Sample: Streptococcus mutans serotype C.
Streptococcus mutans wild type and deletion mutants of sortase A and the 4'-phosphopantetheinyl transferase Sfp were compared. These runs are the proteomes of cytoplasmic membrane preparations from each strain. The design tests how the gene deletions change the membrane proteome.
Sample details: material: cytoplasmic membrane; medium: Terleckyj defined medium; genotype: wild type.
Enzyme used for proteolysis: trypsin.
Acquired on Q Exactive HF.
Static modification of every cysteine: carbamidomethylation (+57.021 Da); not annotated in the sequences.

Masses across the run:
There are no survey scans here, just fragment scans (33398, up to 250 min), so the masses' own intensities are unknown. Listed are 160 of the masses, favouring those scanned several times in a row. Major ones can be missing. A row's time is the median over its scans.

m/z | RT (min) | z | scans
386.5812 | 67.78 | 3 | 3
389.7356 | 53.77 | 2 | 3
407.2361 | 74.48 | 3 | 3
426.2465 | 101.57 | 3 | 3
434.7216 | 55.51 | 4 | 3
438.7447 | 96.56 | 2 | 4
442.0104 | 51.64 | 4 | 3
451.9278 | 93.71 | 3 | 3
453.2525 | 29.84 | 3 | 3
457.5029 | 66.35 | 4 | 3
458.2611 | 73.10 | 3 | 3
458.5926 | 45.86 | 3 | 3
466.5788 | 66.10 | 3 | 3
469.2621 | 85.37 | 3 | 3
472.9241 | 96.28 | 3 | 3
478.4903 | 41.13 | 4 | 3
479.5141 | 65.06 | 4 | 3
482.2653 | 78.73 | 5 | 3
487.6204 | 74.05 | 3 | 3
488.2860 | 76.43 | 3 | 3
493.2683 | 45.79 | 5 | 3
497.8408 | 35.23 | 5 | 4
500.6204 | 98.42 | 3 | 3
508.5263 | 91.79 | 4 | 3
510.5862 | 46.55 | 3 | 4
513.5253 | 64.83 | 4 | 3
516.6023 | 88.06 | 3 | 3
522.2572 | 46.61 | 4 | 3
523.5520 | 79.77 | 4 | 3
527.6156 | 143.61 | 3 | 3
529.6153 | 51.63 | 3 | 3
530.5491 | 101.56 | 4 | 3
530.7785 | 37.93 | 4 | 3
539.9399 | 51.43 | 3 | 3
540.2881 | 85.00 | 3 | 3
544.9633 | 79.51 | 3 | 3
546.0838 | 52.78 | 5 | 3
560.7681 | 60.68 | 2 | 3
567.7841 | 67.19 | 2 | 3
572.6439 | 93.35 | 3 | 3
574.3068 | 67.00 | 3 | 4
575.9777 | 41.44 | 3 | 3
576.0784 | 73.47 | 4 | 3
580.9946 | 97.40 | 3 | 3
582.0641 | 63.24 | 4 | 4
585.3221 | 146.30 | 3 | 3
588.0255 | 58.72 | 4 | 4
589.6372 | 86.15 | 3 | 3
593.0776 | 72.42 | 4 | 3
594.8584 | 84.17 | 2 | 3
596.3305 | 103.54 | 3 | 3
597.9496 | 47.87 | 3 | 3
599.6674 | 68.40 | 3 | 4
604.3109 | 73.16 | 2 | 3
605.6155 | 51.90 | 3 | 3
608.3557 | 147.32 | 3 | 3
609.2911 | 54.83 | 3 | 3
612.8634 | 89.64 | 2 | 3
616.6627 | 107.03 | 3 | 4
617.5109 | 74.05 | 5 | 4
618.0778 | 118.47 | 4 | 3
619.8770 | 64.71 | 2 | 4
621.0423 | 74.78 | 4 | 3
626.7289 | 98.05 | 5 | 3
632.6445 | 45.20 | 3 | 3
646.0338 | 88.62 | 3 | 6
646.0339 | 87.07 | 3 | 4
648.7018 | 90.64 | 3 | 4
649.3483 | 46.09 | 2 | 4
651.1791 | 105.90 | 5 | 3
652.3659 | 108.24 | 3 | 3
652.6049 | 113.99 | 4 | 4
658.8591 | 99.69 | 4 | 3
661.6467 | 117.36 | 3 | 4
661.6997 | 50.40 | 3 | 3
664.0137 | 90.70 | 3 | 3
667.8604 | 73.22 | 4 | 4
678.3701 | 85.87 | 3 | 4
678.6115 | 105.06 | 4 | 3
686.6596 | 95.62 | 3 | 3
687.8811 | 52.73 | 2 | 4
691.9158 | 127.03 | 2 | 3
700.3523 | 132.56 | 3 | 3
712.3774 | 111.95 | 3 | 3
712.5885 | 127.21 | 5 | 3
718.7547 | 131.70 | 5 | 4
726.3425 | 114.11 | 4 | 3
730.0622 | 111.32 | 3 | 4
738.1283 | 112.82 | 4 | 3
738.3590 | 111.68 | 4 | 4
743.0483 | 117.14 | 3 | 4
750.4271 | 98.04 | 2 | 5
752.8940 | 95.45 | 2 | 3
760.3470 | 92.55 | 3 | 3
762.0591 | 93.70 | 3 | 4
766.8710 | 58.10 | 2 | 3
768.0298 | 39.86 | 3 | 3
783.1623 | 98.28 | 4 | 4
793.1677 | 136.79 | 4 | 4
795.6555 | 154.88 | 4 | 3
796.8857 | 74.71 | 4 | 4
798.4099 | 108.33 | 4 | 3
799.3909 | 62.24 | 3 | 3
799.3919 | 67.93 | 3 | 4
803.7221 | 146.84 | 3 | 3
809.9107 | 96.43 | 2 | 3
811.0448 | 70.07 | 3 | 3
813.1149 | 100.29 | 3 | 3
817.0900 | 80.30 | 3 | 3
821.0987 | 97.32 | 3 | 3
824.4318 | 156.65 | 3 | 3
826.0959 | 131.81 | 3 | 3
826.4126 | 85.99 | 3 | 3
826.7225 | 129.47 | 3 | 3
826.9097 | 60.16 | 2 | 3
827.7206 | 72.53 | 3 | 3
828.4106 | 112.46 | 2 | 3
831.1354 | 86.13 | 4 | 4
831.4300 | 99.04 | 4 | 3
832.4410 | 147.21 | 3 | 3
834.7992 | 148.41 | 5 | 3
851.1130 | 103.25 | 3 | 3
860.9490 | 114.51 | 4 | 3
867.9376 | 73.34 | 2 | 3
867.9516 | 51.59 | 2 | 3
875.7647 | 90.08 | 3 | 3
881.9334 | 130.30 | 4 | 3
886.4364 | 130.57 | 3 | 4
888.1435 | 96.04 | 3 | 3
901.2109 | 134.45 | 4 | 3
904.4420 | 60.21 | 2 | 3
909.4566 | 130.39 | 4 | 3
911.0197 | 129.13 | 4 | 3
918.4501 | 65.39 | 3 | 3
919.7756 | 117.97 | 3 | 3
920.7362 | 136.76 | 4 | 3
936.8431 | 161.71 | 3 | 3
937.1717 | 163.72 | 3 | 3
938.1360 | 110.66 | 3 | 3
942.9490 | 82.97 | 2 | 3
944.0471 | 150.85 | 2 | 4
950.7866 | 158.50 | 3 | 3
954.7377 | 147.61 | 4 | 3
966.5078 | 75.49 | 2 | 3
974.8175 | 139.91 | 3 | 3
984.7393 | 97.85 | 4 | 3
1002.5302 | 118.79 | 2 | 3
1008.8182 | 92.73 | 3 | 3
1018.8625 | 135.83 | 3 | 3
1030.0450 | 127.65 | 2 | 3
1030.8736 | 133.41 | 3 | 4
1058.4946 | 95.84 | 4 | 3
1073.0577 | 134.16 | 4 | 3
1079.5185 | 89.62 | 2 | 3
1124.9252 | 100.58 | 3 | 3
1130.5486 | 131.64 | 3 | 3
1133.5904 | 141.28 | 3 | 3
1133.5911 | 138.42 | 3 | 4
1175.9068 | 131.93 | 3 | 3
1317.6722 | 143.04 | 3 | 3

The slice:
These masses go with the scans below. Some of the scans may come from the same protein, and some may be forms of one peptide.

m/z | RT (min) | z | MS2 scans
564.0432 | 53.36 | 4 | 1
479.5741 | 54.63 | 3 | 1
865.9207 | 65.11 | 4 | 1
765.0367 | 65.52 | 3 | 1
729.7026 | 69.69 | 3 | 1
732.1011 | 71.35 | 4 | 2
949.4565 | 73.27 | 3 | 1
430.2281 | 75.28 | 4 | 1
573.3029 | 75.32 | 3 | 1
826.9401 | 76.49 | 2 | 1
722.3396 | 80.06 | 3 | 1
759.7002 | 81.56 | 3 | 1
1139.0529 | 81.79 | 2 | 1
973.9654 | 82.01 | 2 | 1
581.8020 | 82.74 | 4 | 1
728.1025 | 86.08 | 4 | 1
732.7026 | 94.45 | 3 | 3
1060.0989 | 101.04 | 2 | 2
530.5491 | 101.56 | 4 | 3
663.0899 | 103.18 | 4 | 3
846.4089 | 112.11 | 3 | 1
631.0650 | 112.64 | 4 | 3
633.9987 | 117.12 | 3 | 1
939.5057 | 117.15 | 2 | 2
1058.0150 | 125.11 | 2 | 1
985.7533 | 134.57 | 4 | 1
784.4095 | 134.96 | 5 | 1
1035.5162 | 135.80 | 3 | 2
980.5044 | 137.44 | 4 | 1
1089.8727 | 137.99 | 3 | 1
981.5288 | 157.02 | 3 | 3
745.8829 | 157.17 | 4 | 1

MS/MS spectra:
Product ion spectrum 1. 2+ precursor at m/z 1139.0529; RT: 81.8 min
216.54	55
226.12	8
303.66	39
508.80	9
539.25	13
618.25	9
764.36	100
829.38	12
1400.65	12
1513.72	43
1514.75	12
Explained peaks: y4 539.25; y6 764.36; b9 829.38; b14 1400.65; b15 1513.72; internal PQ 226.12; internal PQNYD 618.25
Leading candidate: KGTGPGAEMTGWLNLPQNYDK (weak)
From: Glucose-6-phosphate isomerase (pgi, Q9X670), if the peptide is right

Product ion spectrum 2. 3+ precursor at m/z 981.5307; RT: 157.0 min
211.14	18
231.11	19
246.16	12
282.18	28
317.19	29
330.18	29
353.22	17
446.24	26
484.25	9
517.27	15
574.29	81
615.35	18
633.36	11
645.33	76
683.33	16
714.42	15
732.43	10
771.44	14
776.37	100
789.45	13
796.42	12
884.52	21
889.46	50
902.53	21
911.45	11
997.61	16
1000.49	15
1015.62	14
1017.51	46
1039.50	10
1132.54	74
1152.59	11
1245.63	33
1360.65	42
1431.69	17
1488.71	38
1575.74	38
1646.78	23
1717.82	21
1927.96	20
Explained peaks: y2 246.16; y3 317.19; y4 446.24; y5 517.27; y6 574.29; y7 645.33; y8 776.37; y9 889.46; y10 1017.51; y11 1132.54; y12 1245.63; y13 1360.65; y14 1431.69; y15 1488.71; y16 1575.74; y17 1646.78; y18 1717.82; y20 1927.96; b6 633.36; b7 732.43; b8 789.45; b9 902.53; b10 1015.62; y10-NH3 1000.49; b2-H2O 231.11; b3-H2O 330.18; b6-H2O 615.35; b7-H2O 714.42; b8-H2O 771.44; b9-H2O 884.52; b10-H2O 997.61; internal LP 211.14; internal PIA 282.18; internal PIAA 353.22
Leading candidate: FTVLTAVGLLPIAASGADLDQLMAGAEAAR (very strong)
From: Glucose-6-phosphate isomerase (pgi, Q9X670)

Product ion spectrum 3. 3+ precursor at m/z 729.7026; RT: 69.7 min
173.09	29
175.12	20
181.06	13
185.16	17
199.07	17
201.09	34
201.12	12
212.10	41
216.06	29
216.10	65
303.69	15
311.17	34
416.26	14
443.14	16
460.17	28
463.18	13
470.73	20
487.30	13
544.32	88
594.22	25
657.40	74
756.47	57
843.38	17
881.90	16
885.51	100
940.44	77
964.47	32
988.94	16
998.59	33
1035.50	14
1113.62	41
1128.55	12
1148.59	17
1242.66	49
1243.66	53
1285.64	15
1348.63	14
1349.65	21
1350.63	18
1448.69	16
Explained peaks: y7 843.38; y8 940.44; y8^2 470.73; b9 964.47; b11 1148.59
Leading candidate: IKQGGTTYDIAVPSDYMISK (weak)
From: ABC transporter substrate-binding protein (IGS65_003335, A0AAX1K506), if the peptide is right

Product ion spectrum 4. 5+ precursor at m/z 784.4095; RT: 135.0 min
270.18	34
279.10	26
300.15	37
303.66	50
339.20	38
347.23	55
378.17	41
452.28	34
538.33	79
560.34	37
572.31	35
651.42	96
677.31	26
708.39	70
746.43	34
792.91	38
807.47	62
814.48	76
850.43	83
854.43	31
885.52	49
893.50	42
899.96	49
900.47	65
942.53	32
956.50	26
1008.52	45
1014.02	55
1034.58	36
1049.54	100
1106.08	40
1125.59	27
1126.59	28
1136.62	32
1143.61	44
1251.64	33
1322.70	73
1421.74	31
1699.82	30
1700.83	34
Explained peaks: y3 347.23; y5 560.34; y7 746.43; y8 893.50; y9 1008.52; y10 1136.62; y11 1251.64; y12 1322.70; y13 1421.74; y14^2 792.91; y15 1699.82; y15^2 850.43; y16^2 899.96; y17^2 956.50; y18^2 1014.02; y19^2 1049.54; y20^2 1106.08; b5 538.33; b6 651.42; b7 814.48; b8 885.52; b9 942.53; b11 1143.61; b11^2 572.31; b16^2 854.43; b11-H2O 1125.59; b11-NH3 1126.59; internal DY 279.10; internal LAD 300.15; internal PQI 339.20; internal VDY 378.17; internal PQIL 452.28; y15 iso1 1700.83
Leading candidate: KAPQILYAGNSISSNYLADLVDYVADKDFSVNVISK (very strong)
From: Glucose-6-phosphate isomerase (pgi, Q9X670)

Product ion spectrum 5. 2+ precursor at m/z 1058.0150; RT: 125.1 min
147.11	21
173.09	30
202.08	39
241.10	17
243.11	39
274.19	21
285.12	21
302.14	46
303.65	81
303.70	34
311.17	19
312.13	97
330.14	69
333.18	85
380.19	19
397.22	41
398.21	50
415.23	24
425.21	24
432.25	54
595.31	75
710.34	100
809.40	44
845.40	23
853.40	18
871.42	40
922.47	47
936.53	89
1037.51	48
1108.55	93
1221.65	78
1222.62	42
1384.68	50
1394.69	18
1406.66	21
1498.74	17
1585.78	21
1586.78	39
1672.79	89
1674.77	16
Explained peaks: y1 147.11; y3 333.18; y4 432.25; y5 595.31; y6 710.34; y7 809.40; y8 922.47; y9 1037.51; y10 1108.55; y11 1221.65; y12 1384.68; y13 1498.74; y14 1585.78; y15 1672.79; b3 243.11; b4 330.14; b4-H2O 312.13; b5-H2O 425.21; internal NS 202.08; y14 iso1 1586.78
Leading candidate: AGNSISSNYLADLVDYVADK (very strong)
From: Glucose-6-phosphate isomerase (pgi, Q9X670)

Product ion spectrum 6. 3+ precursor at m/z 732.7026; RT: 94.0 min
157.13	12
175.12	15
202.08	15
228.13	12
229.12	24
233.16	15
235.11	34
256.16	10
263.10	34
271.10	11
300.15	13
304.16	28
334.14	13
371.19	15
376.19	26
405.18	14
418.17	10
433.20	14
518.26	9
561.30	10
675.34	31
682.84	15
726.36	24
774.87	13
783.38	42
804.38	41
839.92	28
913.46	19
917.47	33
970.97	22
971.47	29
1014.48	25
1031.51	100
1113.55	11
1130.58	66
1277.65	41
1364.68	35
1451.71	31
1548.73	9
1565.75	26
Explained peaks: y1 175.12; y2 304.16; y3 433.20; y4 561.30; y5 675.34; y6 804.38; y7 917.47; y8 1031.51; y9 1130.58; y10 1277.65; y11 1364.68; y11^2 682.84; y12 1451.71; y12^2 726.36; y13 1565.75; y13^2 783.38; y14^2 839.92; y15^2 913.46; y16^2 970.97; b3 256.16; b4 371.19; b5 518.26; y8-NH3 1014.48; y9-NH3 1113.55; y13-NH3 1548.73; y13-NH3^2 774.87; internal NS 202.08; internal LN 228.13; internal ID 229.12; internal SF 235.11; internal DF 263.10; internal AID 300.15; internal IDF 376.19; y16^2 iso1 971.47
Leading candidate: AAIDFLNSSFVNLENKEER (very strong)
From: Glucose-6-phosphate isomerase (pgi, Q9X670)

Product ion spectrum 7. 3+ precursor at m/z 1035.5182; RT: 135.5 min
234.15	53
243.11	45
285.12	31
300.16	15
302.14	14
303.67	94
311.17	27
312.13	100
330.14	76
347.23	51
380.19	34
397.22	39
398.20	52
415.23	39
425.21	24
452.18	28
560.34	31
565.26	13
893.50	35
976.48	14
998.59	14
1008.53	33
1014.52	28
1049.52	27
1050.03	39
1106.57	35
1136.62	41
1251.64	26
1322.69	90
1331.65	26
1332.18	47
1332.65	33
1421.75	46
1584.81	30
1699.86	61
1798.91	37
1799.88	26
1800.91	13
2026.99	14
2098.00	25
Against scan 4, the neutral mass is about 813.48 Da lighter. The peaks in common include that scan's y5, y8, y9, y10, y11, y12, y13 and y19^2. Shifted by that mass: scan 4's b11 to 330.14 (b4 here).
Explained peaks: y2 234.15; y3 347.23; y5 560.34; y8 893.50; y9 1008.53; y10 1136.62; y11 1251.64; y12 1322.69; y13 1421.75; y14 1584.81; y15 1699.86; y16 1798.91; y18 2026.99; y19^2 1049.52; y24^2 1331.65; b3 243.11; b4 330.14; b4-H2O 312.13; b5-H2O 425.21; a4 302.14; internal LAD 300.16; internal SSNY 452.18; y19^2 iso1 1050.03
Leading candidate: AGNSISSNYLADLVDYVADKDFSVNVISK (very strong)
From: Glucose-6-phosphate isomerase (pgi, Q9X670)

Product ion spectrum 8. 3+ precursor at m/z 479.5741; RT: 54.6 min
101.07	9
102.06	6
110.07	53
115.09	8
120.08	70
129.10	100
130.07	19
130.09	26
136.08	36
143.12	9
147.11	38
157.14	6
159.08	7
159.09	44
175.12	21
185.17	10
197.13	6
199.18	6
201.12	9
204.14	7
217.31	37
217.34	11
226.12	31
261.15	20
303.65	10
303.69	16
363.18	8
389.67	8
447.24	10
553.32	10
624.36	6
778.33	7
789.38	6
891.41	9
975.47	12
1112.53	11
Explained peaks: y1 147.11; y2 261.15; y3 447.24; y6 789.38; y7 975.47; y8 1112.53; b2 197.13; y1-H2O 129.10; y1-NH3 130.09; internal PQH 363.18; internal PQHWND 778.33; Imm-Q 101.07; Imm-H 110.07; Imm-W 159.09
Leading candidate: VPQHWNDLWNK (very strong)
From: ABC transporter substrate-binding protein (IGS65_003335, A0AAX1K506)

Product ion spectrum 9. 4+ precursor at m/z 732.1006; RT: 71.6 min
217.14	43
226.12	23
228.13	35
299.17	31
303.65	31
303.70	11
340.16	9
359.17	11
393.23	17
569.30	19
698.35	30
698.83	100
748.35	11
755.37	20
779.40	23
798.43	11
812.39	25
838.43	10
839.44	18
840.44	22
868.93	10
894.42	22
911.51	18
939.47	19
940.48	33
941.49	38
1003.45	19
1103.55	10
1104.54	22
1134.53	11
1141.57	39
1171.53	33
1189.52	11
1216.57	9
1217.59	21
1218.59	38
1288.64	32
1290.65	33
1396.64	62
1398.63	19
Explained peaks: y3 393.23; y6 779.40; y7 894.42; y9 1171.53; y11 1396.64; y11^2 698.83; y12^2 755.37; y13^2 812.39; y14^2 868.93; b7 569.30; b8 698.35; b11 1003.45; b12 1189.52; b14-H2O 1398.63; internal PQ 226.12; internal LN 228.13; internal PQN 340.16
Leading candidate: KGTGPGAEM[+15.9949]TGWLNLPQNYDKEEFAR (strong)
From: Glucose-6-phosphate isomerase (pgi, Q9X670)

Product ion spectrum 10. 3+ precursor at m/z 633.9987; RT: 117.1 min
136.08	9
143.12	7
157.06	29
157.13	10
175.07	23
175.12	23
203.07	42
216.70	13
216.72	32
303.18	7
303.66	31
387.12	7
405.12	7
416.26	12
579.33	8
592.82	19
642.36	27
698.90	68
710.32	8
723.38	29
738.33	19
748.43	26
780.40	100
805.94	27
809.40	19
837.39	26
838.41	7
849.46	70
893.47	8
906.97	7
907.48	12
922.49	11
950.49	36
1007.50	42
Explained peaks: none
Leading candidate: no reliable match

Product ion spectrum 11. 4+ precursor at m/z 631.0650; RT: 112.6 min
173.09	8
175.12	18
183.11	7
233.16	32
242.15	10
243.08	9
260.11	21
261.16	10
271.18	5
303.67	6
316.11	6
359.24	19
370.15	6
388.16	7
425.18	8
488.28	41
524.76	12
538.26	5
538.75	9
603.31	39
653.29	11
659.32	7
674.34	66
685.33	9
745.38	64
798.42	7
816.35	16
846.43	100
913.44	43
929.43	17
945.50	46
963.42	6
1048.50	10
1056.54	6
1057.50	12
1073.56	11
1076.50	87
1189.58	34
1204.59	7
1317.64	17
Explained peaks: y1 175.12; y3 359.24; y4 488.28; y5 603.31; y6 674.34; y7 745.38; y8 846.43; y9 945.50; y10 1073.56; y11 1204.59; b2 261.16; b6 685.33; b8 913.44; b9 1076.50; b9^2 538.75; b10 1189.58; b11 1317.64; b11^2 659.32; y2-NH3 271.18; y10-NH3 1056.54; a2 233.16; a9 1048.50; internal TA 173.09; internal IQ 242.15; internal QM 260.11; internal ADE 316.11; internal QMQ 388.16; internal ASHE 425.18
Leading candidate: FLASHELDYIQMQVTAADEALR (very strong)
From: Glucose-6-phosphate isomerase (pgi, Q9X670)

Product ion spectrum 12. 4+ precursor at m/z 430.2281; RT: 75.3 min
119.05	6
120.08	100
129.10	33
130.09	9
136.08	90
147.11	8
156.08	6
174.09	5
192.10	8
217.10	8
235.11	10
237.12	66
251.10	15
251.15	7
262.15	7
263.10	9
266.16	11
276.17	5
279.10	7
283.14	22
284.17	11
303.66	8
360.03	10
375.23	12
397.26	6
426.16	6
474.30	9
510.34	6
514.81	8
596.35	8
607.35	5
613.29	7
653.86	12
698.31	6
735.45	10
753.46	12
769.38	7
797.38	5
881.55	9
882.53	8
Explained peaks: y1 147.11; y2 284.17; y3 397.26; y4 510.34; y6 753.46; y7 881.55; y8^2 514.81; y9^2 596.35; y10^2 653.86; y1-H2O 129.10; y1-NH3 130.09; y2-H2O 266.16; y6-H2O 735.45; a2 237.12; internal FD-CO 235.11; internal DY-CO 251.10; internal LH 251.15; internal FD 263.10; internal FK 276.17; internal DY 279.10; internal YFD 426.16; Imm-F 120.08; Imm-Y 136.08
Leading candidate: TYFDYFKDKLLHK (very strong)
From: HlyD family efflux transporter periplasmic adaptor subunit (IGS65_006445, A0AAX1K0S8)

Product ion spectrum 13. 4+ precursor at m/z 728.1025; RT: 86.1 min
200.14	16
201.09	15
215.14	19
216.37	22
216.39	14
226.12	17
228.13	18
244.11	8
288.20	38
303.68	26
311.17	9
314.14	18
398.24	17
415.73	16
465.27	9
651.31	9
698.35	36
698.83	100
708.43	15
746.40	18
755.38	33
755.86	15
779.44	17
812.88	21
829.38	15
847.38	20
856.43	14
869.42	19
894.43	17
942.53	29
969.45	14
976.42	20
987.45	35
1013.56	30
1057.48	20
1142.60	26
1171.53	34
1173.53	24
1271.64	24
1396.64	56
Against scan 9, the neutral mass is about 15.99 Da lighter. Shared peaks include that scan's b8, y7, y9, y11 and y11^2. Shifted by that mass: that scan's b11 to 987.45, b12 to 1173.53.
Explained peaks: y5 651.31; y7 894.43; y9 1171.53; y11 1396.64; y11^2 698.83; b8 698.35; b9 829.38; b11 987.45; b12 1173.53; b11-H2O 969.45; internal LN-CO 200.14; internal AE 201.09; internal PQ 226.12; internal LN 228.13; internal GW 244.11
Leading candidate: KGTGPGAEMTGWLNLPQNYDKEEFAR (strong)
From: Glucose-6-phosphate isomerase (pgi, Q9X670)
Apparently also in the isolation window: SPEEAYAYLTALK (2+), giving b3 314.14; y6 708.43; y8 942.53; y9 1013.56; y10 1142.60; y11 1271.64

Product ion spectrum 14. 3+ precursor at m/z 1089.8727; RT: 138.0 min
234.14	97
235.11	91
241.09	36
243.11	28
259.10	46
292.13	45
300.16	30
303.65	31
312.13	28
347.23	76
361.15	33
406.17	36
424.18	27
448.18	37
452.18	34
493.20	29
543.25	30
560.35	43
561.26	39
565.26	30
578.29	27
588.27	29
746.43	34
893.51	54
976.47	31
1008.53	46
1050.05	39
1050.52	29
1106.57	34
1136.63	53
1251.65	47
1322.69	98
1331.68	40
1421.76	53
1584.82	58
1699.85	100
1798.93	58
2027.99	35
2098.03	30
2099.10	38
Relative to scan 7, this peptide measures about 163.06 Da heavier. Shared peaks include scan 7's y10, y11, y12, y13, y14, y15, y16 and y24^2. Shifted by that mass: scan 7's b3 to 406.17 (b4 here), b4 to 493.20 (b5 here).
Explained peaks: y2 234.14; y3 347.23; y7 746.43; y8 893.51; y9 1008.53; y10 1136.63; y11 1251.65; y12 1322.69; y13 1421.76; y14 1584.82; y15 1699.85; y16 1798.93; y24^2 1331.68; b2 235.11; b3 292.13; b4 406.17; b5 493.20; b6-H2O 588.27; internal GNS-H2O 241.09; internal AGN 243.11; internal GNS 259.10; internal LAD 300.16; internal SSNY 452.18
Leading candidate: YAGNSISSNYLADLVDYVADKDFSVNVISK (very strong)
From: Glucose-6-phosphate isomerase (pgi, Q9X670)

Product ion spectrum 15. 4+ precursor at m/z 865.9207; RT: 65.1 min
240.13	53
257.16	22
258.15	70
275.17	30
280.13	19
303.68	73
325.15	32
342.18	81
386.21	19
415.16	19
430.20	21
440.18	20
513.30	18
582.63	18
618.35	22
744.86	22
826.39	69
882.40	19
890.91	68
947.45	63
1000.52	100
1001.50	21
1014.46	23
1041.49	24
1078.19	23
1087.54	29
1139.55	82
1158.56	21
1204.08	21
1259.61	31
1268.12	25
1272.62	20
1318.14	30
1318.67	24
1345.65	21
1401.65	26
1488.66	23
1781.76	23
Explained peaks: y2 275.17; y8 1000.52; y9 1087.54; y11 1272.62; y12 1401.65; y13^2 744.86; y14^2 826.39; y15^2 890.91; y16^2 947.45; y20^2 1139.55; y22^2 1268.12; y29^3 1078.19; b3 342.18; y2-H2O 257.16; y2-NH3 258.15; y3-H2O 386.21; y15-NH3^2 882.40; y22-NH3^2 1259.61; b3-NH3 325.15; b4-NH3 440.18; internal DNNA 415.16
Leading candidate: NNLDNNAAVEKGDVLIEYSENASPNRQTEQK (strong)
From: HlyD family efflux transporter periplasmic adaptor subunit (IGS65_006445, A0AAX1K0S8)

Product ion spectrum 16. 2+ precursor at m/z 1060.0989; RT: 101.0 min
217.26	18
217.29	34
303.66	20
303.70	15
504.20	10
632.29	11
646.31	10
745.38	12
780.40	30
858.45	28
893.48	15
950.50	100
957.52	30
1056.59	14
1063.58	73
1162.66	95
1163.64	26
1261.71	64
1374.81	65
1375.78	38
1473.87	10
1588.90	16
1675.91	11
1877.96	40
Explained peaks: y8 780.40; y9 893.48; y10 950.50; y11 1063.58; y12 1162.66; y13 1261.71; y14 1374.81; y15 1473.87; y16 1588.90; y17 1675.91; b6 646.31; b7 745.38; b8 858.45; b9 957.52; b10 1056.59
Leading candidate: IKSDSDVLVVIGIGGSYLGAR (strong)
From: a variant or close relative of Glucose-6-phosphate isomerase (pgi, Q9X670)

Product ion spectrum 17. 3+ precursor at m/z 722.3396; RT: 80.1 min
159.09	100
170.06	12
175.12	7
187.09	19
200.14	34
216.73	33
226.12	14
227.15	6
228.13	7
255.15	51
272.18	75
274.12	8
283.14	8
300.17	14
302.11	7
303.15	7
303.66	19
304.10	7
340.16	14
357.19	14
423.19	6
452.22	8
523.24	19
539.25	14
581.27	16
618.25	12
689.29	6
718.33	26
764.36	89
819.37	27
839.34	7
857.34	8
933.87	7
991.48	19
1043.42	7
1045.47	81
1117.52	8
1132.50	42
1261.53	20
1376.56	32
Explained peaks: y4 539.25; y6 764.36; y8 991.48; y19-H2O^2 1045.47; b6-H2O 423.19; b10-H2O 857.34; b11-H2O 1043.42; internal PGA 226.12; internal PQN 340.16; internal PQNYD 618.25; Imm-W 159.09
Leading candidate: GTGPGAEM[+15.9949]TGWLNLPQNYDK (weak)
From: Glucose-6-phosphate isomerase (pgi, Q9X670), if the peptide is right
Apparently also in the isolation window: WLGMDWDESPETHENYR (3+), giving y1 175.12; b2 300.17; b3 357.19; y3 452.22; y4 581.27; y5 718.33; y6 819.37; y9 1132.50

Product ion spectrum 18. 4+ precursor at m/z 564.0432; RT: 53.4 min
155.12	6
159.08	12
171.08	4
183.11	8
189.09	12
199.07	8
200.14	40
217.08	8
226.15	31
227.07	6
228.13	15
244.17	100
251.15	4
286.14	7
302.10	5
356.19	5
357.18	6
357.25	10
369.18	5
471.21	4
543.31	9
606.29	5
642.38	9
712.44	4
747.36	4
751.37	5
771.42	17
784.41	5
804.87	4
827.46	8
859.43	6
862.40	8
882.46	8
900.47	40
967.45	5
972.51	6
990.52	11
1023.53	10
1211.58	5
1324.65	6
Explained peaks: y2 244.17; y3 357.25; y7 712.44; y8 827.46; y9 990.52; y14^2 784.41; b2 159.08; y2-H2O 226.15; y9-H2O 972.51; internal DGI 286.14; internal EDG 302.10; internal GANI 356.19
Leading candidate: ASEDGIIHTNPKYDGANIIPK (strong)
From: HlyD family efflux transporter periplasmic adaptor subunit (IGS65_006445, A0AAX1K0S8)

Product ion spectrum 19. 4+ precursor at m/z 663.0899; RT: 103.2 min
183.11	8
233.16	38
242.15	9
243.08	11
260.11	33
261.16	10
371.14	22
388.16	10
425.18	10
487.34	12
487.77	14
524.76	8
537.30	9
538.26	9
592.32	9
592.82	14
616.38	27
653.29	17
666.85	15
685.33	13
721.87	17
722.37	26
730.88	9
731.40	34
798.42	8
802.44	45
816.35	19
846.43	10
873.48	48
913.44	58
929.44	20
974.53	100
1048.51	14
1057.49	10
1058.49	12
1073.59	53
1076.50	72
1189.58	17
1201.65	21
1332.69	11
Against scan 11, the neutral mass is about 128.10 Da heavier. The peaks in common include that scan's b2, b6, b8, b9 and b10. Moved by the same mass: that scan's y3 to 487.34 (y4 here), y4 to 616.38 (y5 here), y5 to 731.40 (y6 here), y6 to 802.44 (y7 here), y7 to 873.48 (y8 here).
Explained peaks: y4 487.34; y5 616.38; y6 731.40; y7 802.44; y8 873.48; y9 974.53; y9^2 487.77; y10 1073.59; y10^2 537.30; y11 1201.65; y12 1332.69; y12^2 666.85; y13^2 730.88; b2 261.16; b6 685.33; b8 913.44; b9 1076.50; b10 1189.58; y11-H2O^2 592.32; y11-NH3^2 592.82; y13-H2O^2 721.87; y13-NH3^2 722.37; b9-H2O 1058.49; a2 233.16; a9 1048.51; internal IQ 242.15; internal QM 260.11; internal QMQ 388.16; internal ASHE 425.18
Leading candidate: FLASHELDYIQMQVTAADEALRK (very strong)
From: Glucose-6-phosphate isomerase (pgi, Q9X670)

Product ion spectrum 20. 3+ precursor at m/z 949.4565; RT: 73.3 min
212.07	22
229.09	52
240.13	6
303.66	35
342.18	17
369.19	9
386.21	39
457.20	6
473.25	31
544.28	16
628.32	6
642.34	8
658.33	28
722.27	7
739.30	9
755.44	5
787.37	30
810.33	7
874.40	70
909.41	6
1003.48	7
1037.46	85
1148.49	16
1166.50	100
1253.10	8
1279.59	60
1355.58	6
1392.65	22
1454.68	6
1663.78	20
Explained peaks: y3 386.21; y4 473.25; y5 544.28; y6 658.33; y7 787.37; y8 874.40; y9 1037.46; y10 1166.50; y11 1279.59; y12 1392.65; y15 1663.78; y23^2 1253.10; b2 229.09; b3 342.18; b4 457.20; b14 1454.68; y3-NH3 369.19; y10-H2O 1148.49; b2-NH3 212.07; b7-NH3 739.30; b8-NH3 810.33; b9-NH3 909.41
Leading candidate: NNLDNNAAVEKGDVLIEYSENASPNR (very strong)
From: HlyD family efflux transporter periplasmic adaptor subunit (IGS65_006445, A0AAX1K0S8)

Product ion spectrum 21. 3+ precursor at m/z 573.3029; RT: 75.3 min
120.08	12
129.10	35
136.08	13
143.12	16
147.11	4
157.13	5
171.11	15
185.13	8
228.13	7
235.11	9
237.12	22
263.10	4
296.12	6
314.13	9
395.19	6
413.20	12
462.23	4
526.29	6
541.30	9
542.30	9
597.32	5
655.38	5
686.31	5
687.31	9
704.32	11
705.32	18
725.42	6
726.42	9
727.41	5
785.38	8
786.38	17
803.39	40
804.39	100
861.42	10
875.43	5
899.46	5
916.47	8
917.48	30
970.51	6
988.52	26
Explained peaks: y1 147.11; y11^2 727.41; b12^2 786.38; y1-H2O 129.10; a2 237.12; Imm-F 120.08; Imm-Y 136.08
Leading candidate: TYFDYFKDKLLHK (weak)
From: HlyD family efflux transporter periplasmic adaptor subunit (IGS65_006445, A0AAX1K0S8), if the peptide is right

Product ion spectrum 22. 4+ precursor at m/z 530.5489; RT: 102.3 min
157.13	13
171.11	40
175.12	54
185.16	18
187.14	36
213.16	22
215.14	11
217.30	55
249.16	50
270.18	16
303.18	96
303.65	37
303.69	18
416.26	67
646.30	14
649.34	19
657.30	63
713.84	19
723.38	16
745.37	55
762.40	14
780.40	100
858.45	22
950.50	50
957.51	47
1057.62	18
Same neutral mass as scan 16, at another charge. Shared peaks include that scan's b6, b7, b8, b9, y8 and y10.
Explained peaks: y1 175.12; y3 303.18; y4 416.26; y7 723.38; y8 780.40; y10 950.50; b6 646.30; b7 745.37; b8 858.45; b9 957.51; internal IG 171.11; internal VL-CO 185.16; internal VL 213.16; internal VIG 270.18
Leading candidate: IKSDSDVLVVIGIGGSYLGAR (very strong)
From: a variant or close relative of Glucose-6-phosphate isomerase (pgi, Q9X670)

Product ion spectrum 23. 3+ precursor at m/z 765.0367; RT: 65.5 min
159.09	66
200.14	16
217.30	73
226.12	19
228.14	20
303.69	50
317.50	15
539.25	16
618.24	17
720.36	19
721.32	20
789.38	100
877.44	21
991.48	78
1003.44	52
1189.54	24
Relative to scan 9, the neutral mass is about 632.29 Da lighter. The peaks in common include scan 9's b11 and b12. Shifted by that mass: that scan's y9 to 539.25 (y4 here).
Explained peaks: y4 539.25; y7 877.44; y8 991.48; b11 1003.44; b12 1189.54; internal PQ 226.12; Imm-W 159.09
Leading candidate: KGTGPGAEM[+15.9949]TGWLNLPQNYDK (strong)
From: Glucose-6-phosphate isomerase (pgi, Q9X670)

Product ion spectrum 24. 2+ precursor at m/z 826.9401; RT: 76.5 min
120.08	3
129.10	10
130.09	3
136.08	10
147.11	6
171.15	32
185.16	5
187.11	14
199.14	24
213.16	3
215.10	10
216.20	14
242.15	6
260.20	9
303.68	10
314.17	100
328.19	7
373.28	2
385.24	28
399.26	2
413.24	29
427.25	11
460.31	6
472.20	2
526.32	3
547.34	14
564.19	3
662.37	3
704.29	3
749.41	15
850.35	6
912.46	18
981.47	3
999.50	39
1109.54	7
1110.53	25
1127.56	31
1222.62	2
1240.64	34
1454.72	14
Explained peaks: y1 147.11; y2 260.20; y3 373.28; y4 460.31; y5 547.34; y6 662.37; y7 749.41; y8 912.46; y9 999.50; y10 1127.56; y11 1240.64; y13 1454.72; b2 199.14; b3 314.17; b4 413.24; b5 526.32; y1-H2O 129.10; y1-NH3 130.09; y10-H2O 1109.54; y10-NH3 1110.53; y11-H2O 1222.62; a2 171.15; a4 385.24; internal VI-CO 185.16; internal VD-CO 187.11; internal VI 213.16; internal VD 215.10; internal IQ 242.15; internal DVI 328.19; internal VDVI 427.25; Imm-Y 136.08
Leading candidate: VVDVIQSYSDSSIIK (very strong)
From: HlyD family efflux transporter periplasmic adaptor subunit (IGS65_006445, A0AAX1K0S8)

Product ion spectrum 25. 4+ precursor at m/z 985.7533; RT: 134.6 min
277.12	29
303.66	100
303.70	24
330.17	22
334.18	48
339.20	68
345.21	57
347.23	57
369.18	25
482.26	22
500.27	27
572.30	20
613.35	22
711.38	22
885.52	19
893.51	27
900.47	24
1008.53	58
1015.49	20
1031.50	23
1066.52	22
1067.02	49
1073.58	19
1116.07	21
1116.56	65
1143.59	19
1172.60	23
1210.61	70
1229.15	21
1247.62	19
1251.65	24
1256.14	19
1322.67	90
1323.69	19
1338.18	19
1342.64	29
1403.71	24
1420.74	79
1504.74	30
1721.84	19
Explained peaks: y3 347.23; y8 893.51; y9 1008.53; y11 1251.65; y12 1322.67; y13^2 711.38; y15 1721.84; y24^2 1342.64; y32^3 1172.60; y34^3 1247.62; b8 885.52; b11 1143.59; b11^2 572.30; internal PQI 339.20
Leading candidate: KAPQILYAGNSISSNYLADLVDYVADKDFSVNVISK and a sodium ion in place of a proton (+21.982 Da), position not fixed by the fragments (weak)
From: Glucose-6-phosphate isomerase (pgi, Q9X670), if the peptide is right

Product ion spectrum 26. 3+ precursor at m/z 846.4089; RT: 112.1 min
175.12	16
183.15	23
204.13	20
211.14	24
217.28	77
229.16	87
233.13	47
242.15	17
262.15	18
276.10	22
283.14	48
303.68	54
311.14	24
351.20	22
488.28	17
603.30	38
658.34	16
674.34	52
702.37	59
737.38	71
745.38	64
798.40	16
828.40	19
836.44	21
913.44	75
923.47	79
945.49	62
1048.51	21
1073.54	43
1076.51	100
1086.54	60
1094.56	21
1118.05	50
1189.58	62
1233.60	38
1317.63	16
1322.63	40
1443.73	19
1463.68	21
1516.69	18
Against scan 11, this peptide measures about 15.97 Da heavier. The peaks in common include that scan's b11, y1, y4, y5, y6, y7, y9 and y10.
Explained peaks: y1 175.12; y4 488.28; y5 603.30; y6 674.34; y7 745.38; y9 945.49; y10 1073.54; b7 798.40; b8 913.44; b9 1076.51; b10 1189.58; b11 1317.63; y8-H2O 828.40; y13-H2O 1443.73
Leading candidate: FLASHELDYIQM[+15.9949]QVTAADEALR (strong)
From: Glucose-6-phosphate isomerase (pgi, Q9X670)
Apparently also in the isolation window: FKQVNAYATAPLFYSVGDTLFGK (3+), giving y2 204.13; y3 351.20; y7 737.38; y8 836.44; y9 923.47; y10 1086.54; b10 1094.56

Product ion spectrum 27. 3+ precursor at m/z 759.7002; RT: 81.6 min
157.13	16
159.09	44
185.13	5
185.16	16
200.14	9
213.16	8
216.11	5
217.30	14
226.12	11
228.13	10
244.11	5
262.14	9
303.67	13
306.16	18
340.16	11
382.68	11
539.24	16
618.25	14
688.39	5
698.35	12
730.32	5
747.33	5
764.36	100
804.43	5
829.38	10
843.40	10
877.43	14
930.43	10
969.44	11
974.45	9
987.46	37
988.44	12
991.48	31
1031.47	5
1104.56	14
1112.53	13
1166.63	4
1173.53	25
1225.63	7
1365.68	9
Compared with scan 23, the neutral mass is about 16.01 Da lighter. Recurring here: scan 23's y4, y7 and y8. Moved by the same mass: scan 23's b12 to 1173.53.
Explained peaks: y2 262.14; y4 539.24; y6 764.36; y6^2 382.68; y7 877.43; y8 991.48; y9 1104.56; b8 698.35; b9 829.38; b10 930.43; b11 987.46; b12 1173.53; y6-NH3 747.33; y8-NH3 974.45; b11-H2O 969.44; internal LN-CO 200.14; internal GW-CO 216.11; internal PQ 226.12; internal LN 228.13; internal GW 244.11; internal PQN 340.16; internal PQNYD 618.25; Imm-W 159.09
Leading candidate: KGTGPGAEMTGWLNLPQNYDK (very strong)
From: Glucose-6-phosphate isomerase (pgi, Q9X670)

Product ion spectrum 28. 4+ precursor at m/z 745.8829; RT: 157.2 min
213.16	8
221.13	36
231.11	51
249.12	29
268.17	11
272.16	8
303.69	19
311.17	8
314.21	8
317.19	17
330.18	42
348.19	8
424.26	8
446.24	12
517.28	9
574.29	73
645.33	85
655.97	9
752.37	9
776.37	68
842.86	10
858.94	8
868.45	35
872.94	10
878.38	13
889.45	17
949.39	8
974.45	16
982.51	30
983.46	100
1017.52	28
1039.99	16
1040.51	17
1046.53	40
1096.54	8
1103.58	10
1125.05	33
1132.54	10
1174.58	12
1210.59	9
Relative to scan 2, this peptide measures about 37.93 Da heavier. Recurring here: that scan's y4, y5, y6, y7, y8, y9, y10 and y11.
Explained peaks: y3 317.19; y4 446.24; y5 517.28; y6 574.29; y7 645.33; y8 776.37; y9 889.45; y10 1017.52; y11 1132.54; y17^2 842.86; y18^2 878.38; y20^2 983.46; y21^2 1039.99; y22^2 1096.54; y23^2 1125.05; y24^2 1174.58; b2 249.12; b3 348.19; y20-H2O^2 974.45; b2-H2O 231.11; b3-H2O 330.18; a2 221.13; internal VL 213.16; internal TAV 272.16; internal TVL 314.21
Leading candidate: FTVLTAVGLLPIAASGADLDQLMAGAEAAR with a calcium ion in place of two protons (+37.947 Da); the site is not settled (strong)
From: Glucose-6-phosphate isomerase (pgi, Q9X670)

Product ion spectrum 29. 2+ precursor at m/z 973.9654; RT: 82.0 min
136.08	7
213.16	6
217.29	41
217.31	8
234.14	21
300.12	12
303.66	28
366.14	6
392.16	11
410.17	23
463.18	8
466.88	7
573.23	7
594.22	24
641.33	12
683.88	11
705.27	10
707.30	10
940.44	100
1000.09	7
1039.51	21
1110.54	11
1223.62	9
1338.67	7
Explained peaks: y2 234.14; y5 641.33; y8 940.44; y9 1039.51; y10 1110.54; y11 1223.62; y12 1338.67; b7-H2O 705.27; internal PSD 300.12; internal PSDY 463.18; internal PSDYM 594.22; Imm-Y 136.08
Leading candidate: QGGTTYDIAVPSDYMISK picked at isotope +1 (strong)
From: ABC transporter substrate-binding protein (IGS65_003335, A0AAX1K506)

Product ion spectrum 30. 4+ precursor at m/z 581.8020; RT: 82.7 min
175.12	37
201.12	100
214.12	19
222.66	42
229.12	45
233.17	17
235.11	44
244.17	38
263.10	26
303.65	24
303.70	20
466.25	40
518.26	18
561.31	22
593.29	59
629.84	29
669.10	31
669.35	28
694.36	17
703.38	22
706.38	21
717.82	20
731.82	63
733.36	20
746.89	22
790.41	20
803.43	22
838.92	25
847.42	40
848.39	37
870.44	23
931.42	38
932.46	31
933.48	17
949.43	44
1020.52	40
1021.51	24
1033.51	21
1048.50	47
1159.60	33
Relative to scan 6, the neutral mass is about 128.09 Da heavier. The peaks in common include that scan's b5. Shifted by that mass, divided by the ion's charge: that scan's y5 to 803.43 (y6 here), y8 to 1159.60 (y9 here), y11^2 to 746.89 (y12^2 here), y12^2 to 790.41 (y13^2 here), y13^2 to 847.42 (y14^2 here).
Explained peaks: y6 803.43; y9 1159.60; y10^2 629.84; y11^2 703.38; y12^2 746.89; y13^2 790.41; y14^2 847.42; b5 518.26; y11-H2O^2 694.36; y14-NH3^2 838.92; b10-H2O 1048.50
Leading candidate: AAIDFLNSSFVNLENKEERK (strong)
From: Glucose-6-phosphate isomerase (pgi, Q9X670)

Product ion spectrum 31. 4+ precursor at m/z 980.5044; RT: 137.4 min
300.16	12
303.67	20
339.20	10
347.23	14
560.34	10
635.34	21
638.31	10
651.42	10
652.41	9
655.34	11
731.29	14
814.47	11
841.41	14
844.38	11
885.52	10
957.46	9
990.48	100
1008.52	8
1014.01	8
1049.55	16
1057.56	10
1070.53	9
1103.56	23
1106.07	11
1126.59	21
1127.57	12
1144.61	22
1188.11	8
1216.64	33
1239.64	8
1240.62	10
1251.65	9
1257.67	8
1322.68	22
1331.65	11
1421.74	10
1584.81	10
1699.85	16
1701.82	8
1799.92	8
Relative to scan 4, the neutral mass is about 0.98 Da heavier. Shared peaks include that scan's y9, y11, y12, y13, y15, y18^2, y19^2 and y20^2. Shifted by that mass: that scan's b11 to 1144.61.
Explained peaks: y3 347.23; y5 560.34; y9 1008.52; y11 1251.65; y12 1322.68; y13 1421.74; y14 1584.81; y15 1699.85; y18^2 1014.01; y19^2 1049.55; y20^2 1106.07; y24^2 1331.65; y34^3 1240.62; b6 651.42; b7 814.47; b8 885.52; b10 1057.56; b11 1144.61; b12 1257.67; y15-H2O^2 841.41; b11-H2O 1126.59; b11-NH3 1127.57; b12-H2O 1239.64; internal LAD 300.16; internal PQI 339.20
Leading candidate: KAPQILYAGN[+0.9840]SISSNYLADLVDYVADKDFSVNVISK (strong)
From: Glucose-6-phosphate isomerase (pgi, Q9X670)

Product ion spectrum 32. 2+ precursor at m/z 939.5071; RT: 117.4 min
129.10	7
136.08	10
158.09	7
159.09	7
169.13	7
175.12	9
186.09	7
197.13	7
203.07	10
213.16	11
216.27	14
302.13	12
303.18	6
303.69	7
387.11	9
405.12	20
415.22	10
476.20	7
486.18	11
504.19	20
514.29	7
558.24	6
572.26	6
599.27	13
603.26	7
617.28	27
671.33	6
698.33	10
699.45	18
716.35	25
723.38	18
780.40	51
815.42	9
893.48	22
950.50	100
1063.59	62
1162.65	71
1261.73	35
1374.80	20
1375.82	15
Compared with scan 22, this peptide measures about 241.17 Da lighter. Shared peaks include scan 22's y1, y3, y7, y8 and y10. Moved by the same mass: scan 22's b6 to 405.12 (b4 here), b7 to 504.19 (b5 here), b8 to 617.28 (b6 here), b9 to 716.35 (b7 here).
Explained peaks: y1 175.12; y3 303.18; y7 723.38; y8 780.40; y9 893.48; y10 950.50; y11 1063.59; y12 1162.65; y13 1261.73; y14 1374.80; b2 203.07; b4 405.12; b5 504.19; b6 617.28; b7 716.35; b8 815.42; y1-NH3 158.09; b4-H2O 387.11; b5-H2O 486.18; b6-H2O 599.27; b7-H2O 698.33; a5 476.20; internal VL 213.16; internal SDV 302.13; internal SDVL 415.22; Imm-Y 136.08
Leading candidate: SDSDVLVVIGIGGSYLGAR (strong)
From: a variant or close relative of Glucose-6-phosphate isomerase (pgi, Q9X670)

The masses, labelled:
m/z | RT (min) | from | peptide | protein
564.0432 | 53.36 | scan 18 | ASEDGIIHTNPKYDGANIIPK | HlyD family efflux transporter periplasmic adaptor subunit (A0AAX1K0S8)
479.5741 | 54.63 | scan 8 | VPQHWNDLWNK | ABC transporter substrate-binding protein (A0AAX1K506)
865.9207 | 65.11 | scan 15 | NNLDNNAAVEKGDVLIEYSENASPNRQTEQK | HlyD family efflux transporter periplasmic adaptor subunit (A0AAX1K0S8)
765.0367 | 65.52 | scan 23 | KGTGPGAEM[+15.9949]TGWLNLPQNYDK | pgi
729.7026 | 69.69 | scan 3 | IKQGGTTYDIAVPSDYMISK (uncertain) | ABC transporter substrate-binding protein (A0AAX1K506), if the peptide is right
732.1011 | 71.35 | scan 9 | KGTGPGAEM[+15.9949]TGWLNLPQNYDKEEFAR | pgi
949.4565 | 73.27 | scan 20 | NNLDNNAAVEKGDVLIEYSENASPNR | HlyD family efflux transporter periplasmic adaptor subunit (A0AAX1K0S8)
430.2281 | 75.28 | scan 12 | TYFDYFKDKLLHK | HlyD family efflux transporter periplasmic adaptor subunit (A0AAX1K0S8)
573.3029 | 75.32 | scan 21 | TYFDYFKDKLLHK (uncertain) | HlyD family efflux transporter periplasmic adaptor subunit (A0AAX1K0S8), if the peptide is right
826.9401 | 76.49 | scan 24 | VVDVIQSYSDSSIIK | HlyD family efflux transporter periplasmic adaptor subunit (A0AAX1K0S8)
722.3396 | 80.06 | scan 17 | GTGPGAEM[+15.9949]TGWLNLPQNYDK (uncertain) | pgi, if the peptide is right
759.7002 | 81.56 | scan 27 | KGTGPGAEMTGWLNLPQNYDK | pgi
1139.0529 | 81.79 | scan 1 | KGTGPGAEMTGWLNLPQNYDK (uncertain) | pgi, if the peptide is right
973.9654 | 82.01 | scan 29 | QGGTTYDIAVPSDYMISK picked at isotope +1 | ABC transporter substrate-binding protein (A0AAX1K506)
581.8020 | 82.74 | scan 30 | AAIDFLNSSFVNLENKEERK | pgi
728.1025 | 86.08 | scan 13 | KGTGPGAEMTGWLNLPQNYDKEEFAR | pgi
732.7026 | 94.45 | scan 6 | AAIDFLNSSFVNLENKEER | pgi
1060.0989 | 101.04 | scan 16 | IKSDSDVLVVIGIGGSYLGAR | a variant or close relative of pgi
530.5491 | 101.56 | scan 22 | IKSDSDVLVVIGIGGSYLGAR | a variant or close relative of pgi
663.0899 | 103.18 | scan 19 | FLASHELDYIQMQVTAADEALRK | pgi
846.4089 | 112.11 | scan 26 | FLASHELDYIQM[+15.9949]QVTAADEALR | pgi
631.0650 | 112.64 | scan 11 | FLASHELDYIQMQVTAADEALR | pgi
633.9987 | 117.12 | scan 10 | unassigned | -
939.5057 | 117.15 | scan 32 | SDSDVLVVIGIGGSYLGAR | a variant or close relative of pgi
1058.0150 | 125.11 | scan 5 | AGNSISSNYLADLVDYVADK | pgi
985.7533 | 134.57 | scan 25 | KAPQILYAGNSISSNYLADLVDYVADKDFSVNVISK and a sodium ion in place of a proton (+21.982 Da), position not fixed by the fragments (only a guess) | pgi, if the peptide is right
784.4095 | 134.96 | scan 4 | KAPQILYAGNSISSNYLADLVDYVADKDFSVNVISK | pgi
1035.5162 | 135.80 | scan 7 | AGNSISSNYLADLVDYVADKDFSVNVISK | pgi
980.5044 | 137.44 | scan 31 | KAPQILYAGN[+0.9840]SISSNYLADLVDYVADKDFSVNVISK | pgi
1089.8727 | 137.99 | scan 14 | YAGNSISSNYLADLVDYVADKDFSVNVISK | pgi
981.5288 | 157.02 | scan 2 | FTVLTAVGLLPIAASGADLDQLMAGAEAAR | pgi
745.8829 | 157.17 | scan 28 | FTVLTAVGLLPIAASGADLDQLMAGAEAAR plus a calcium ion in place of two protons (+37.947 Da), site not determined | pgi

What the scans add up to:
- Scans 2, 4, 5, 6, 7, 9, 11, 13, 14, 16, 19, 22, 23, 26, 27, 28, 30, 31 and 32: 13 peptides of Glucose-6-phosphate isomerase (pgi, Q9X670) or of its close relatives. Scans 1, 17 and 25 may belong here too.
- Scans 8 and 29: 2 peptides of ABC transporter substrate-binding protein (IGS65_003335, A0AAX1K506). These scans cover residues 80-97 and 154-164 of its 357 residues. Scan 3 may belong here too.
- Scans 12, 15, 18, 20 and 24: 5 peptides of HlyD family efflux transporter periplasmic adaptor subunit (IGS65_006445, A0AAX1K0S8). These scans cover residues 58-103, 162-182 and 285-297 of its 300 residues. Scan 21 may belong here too.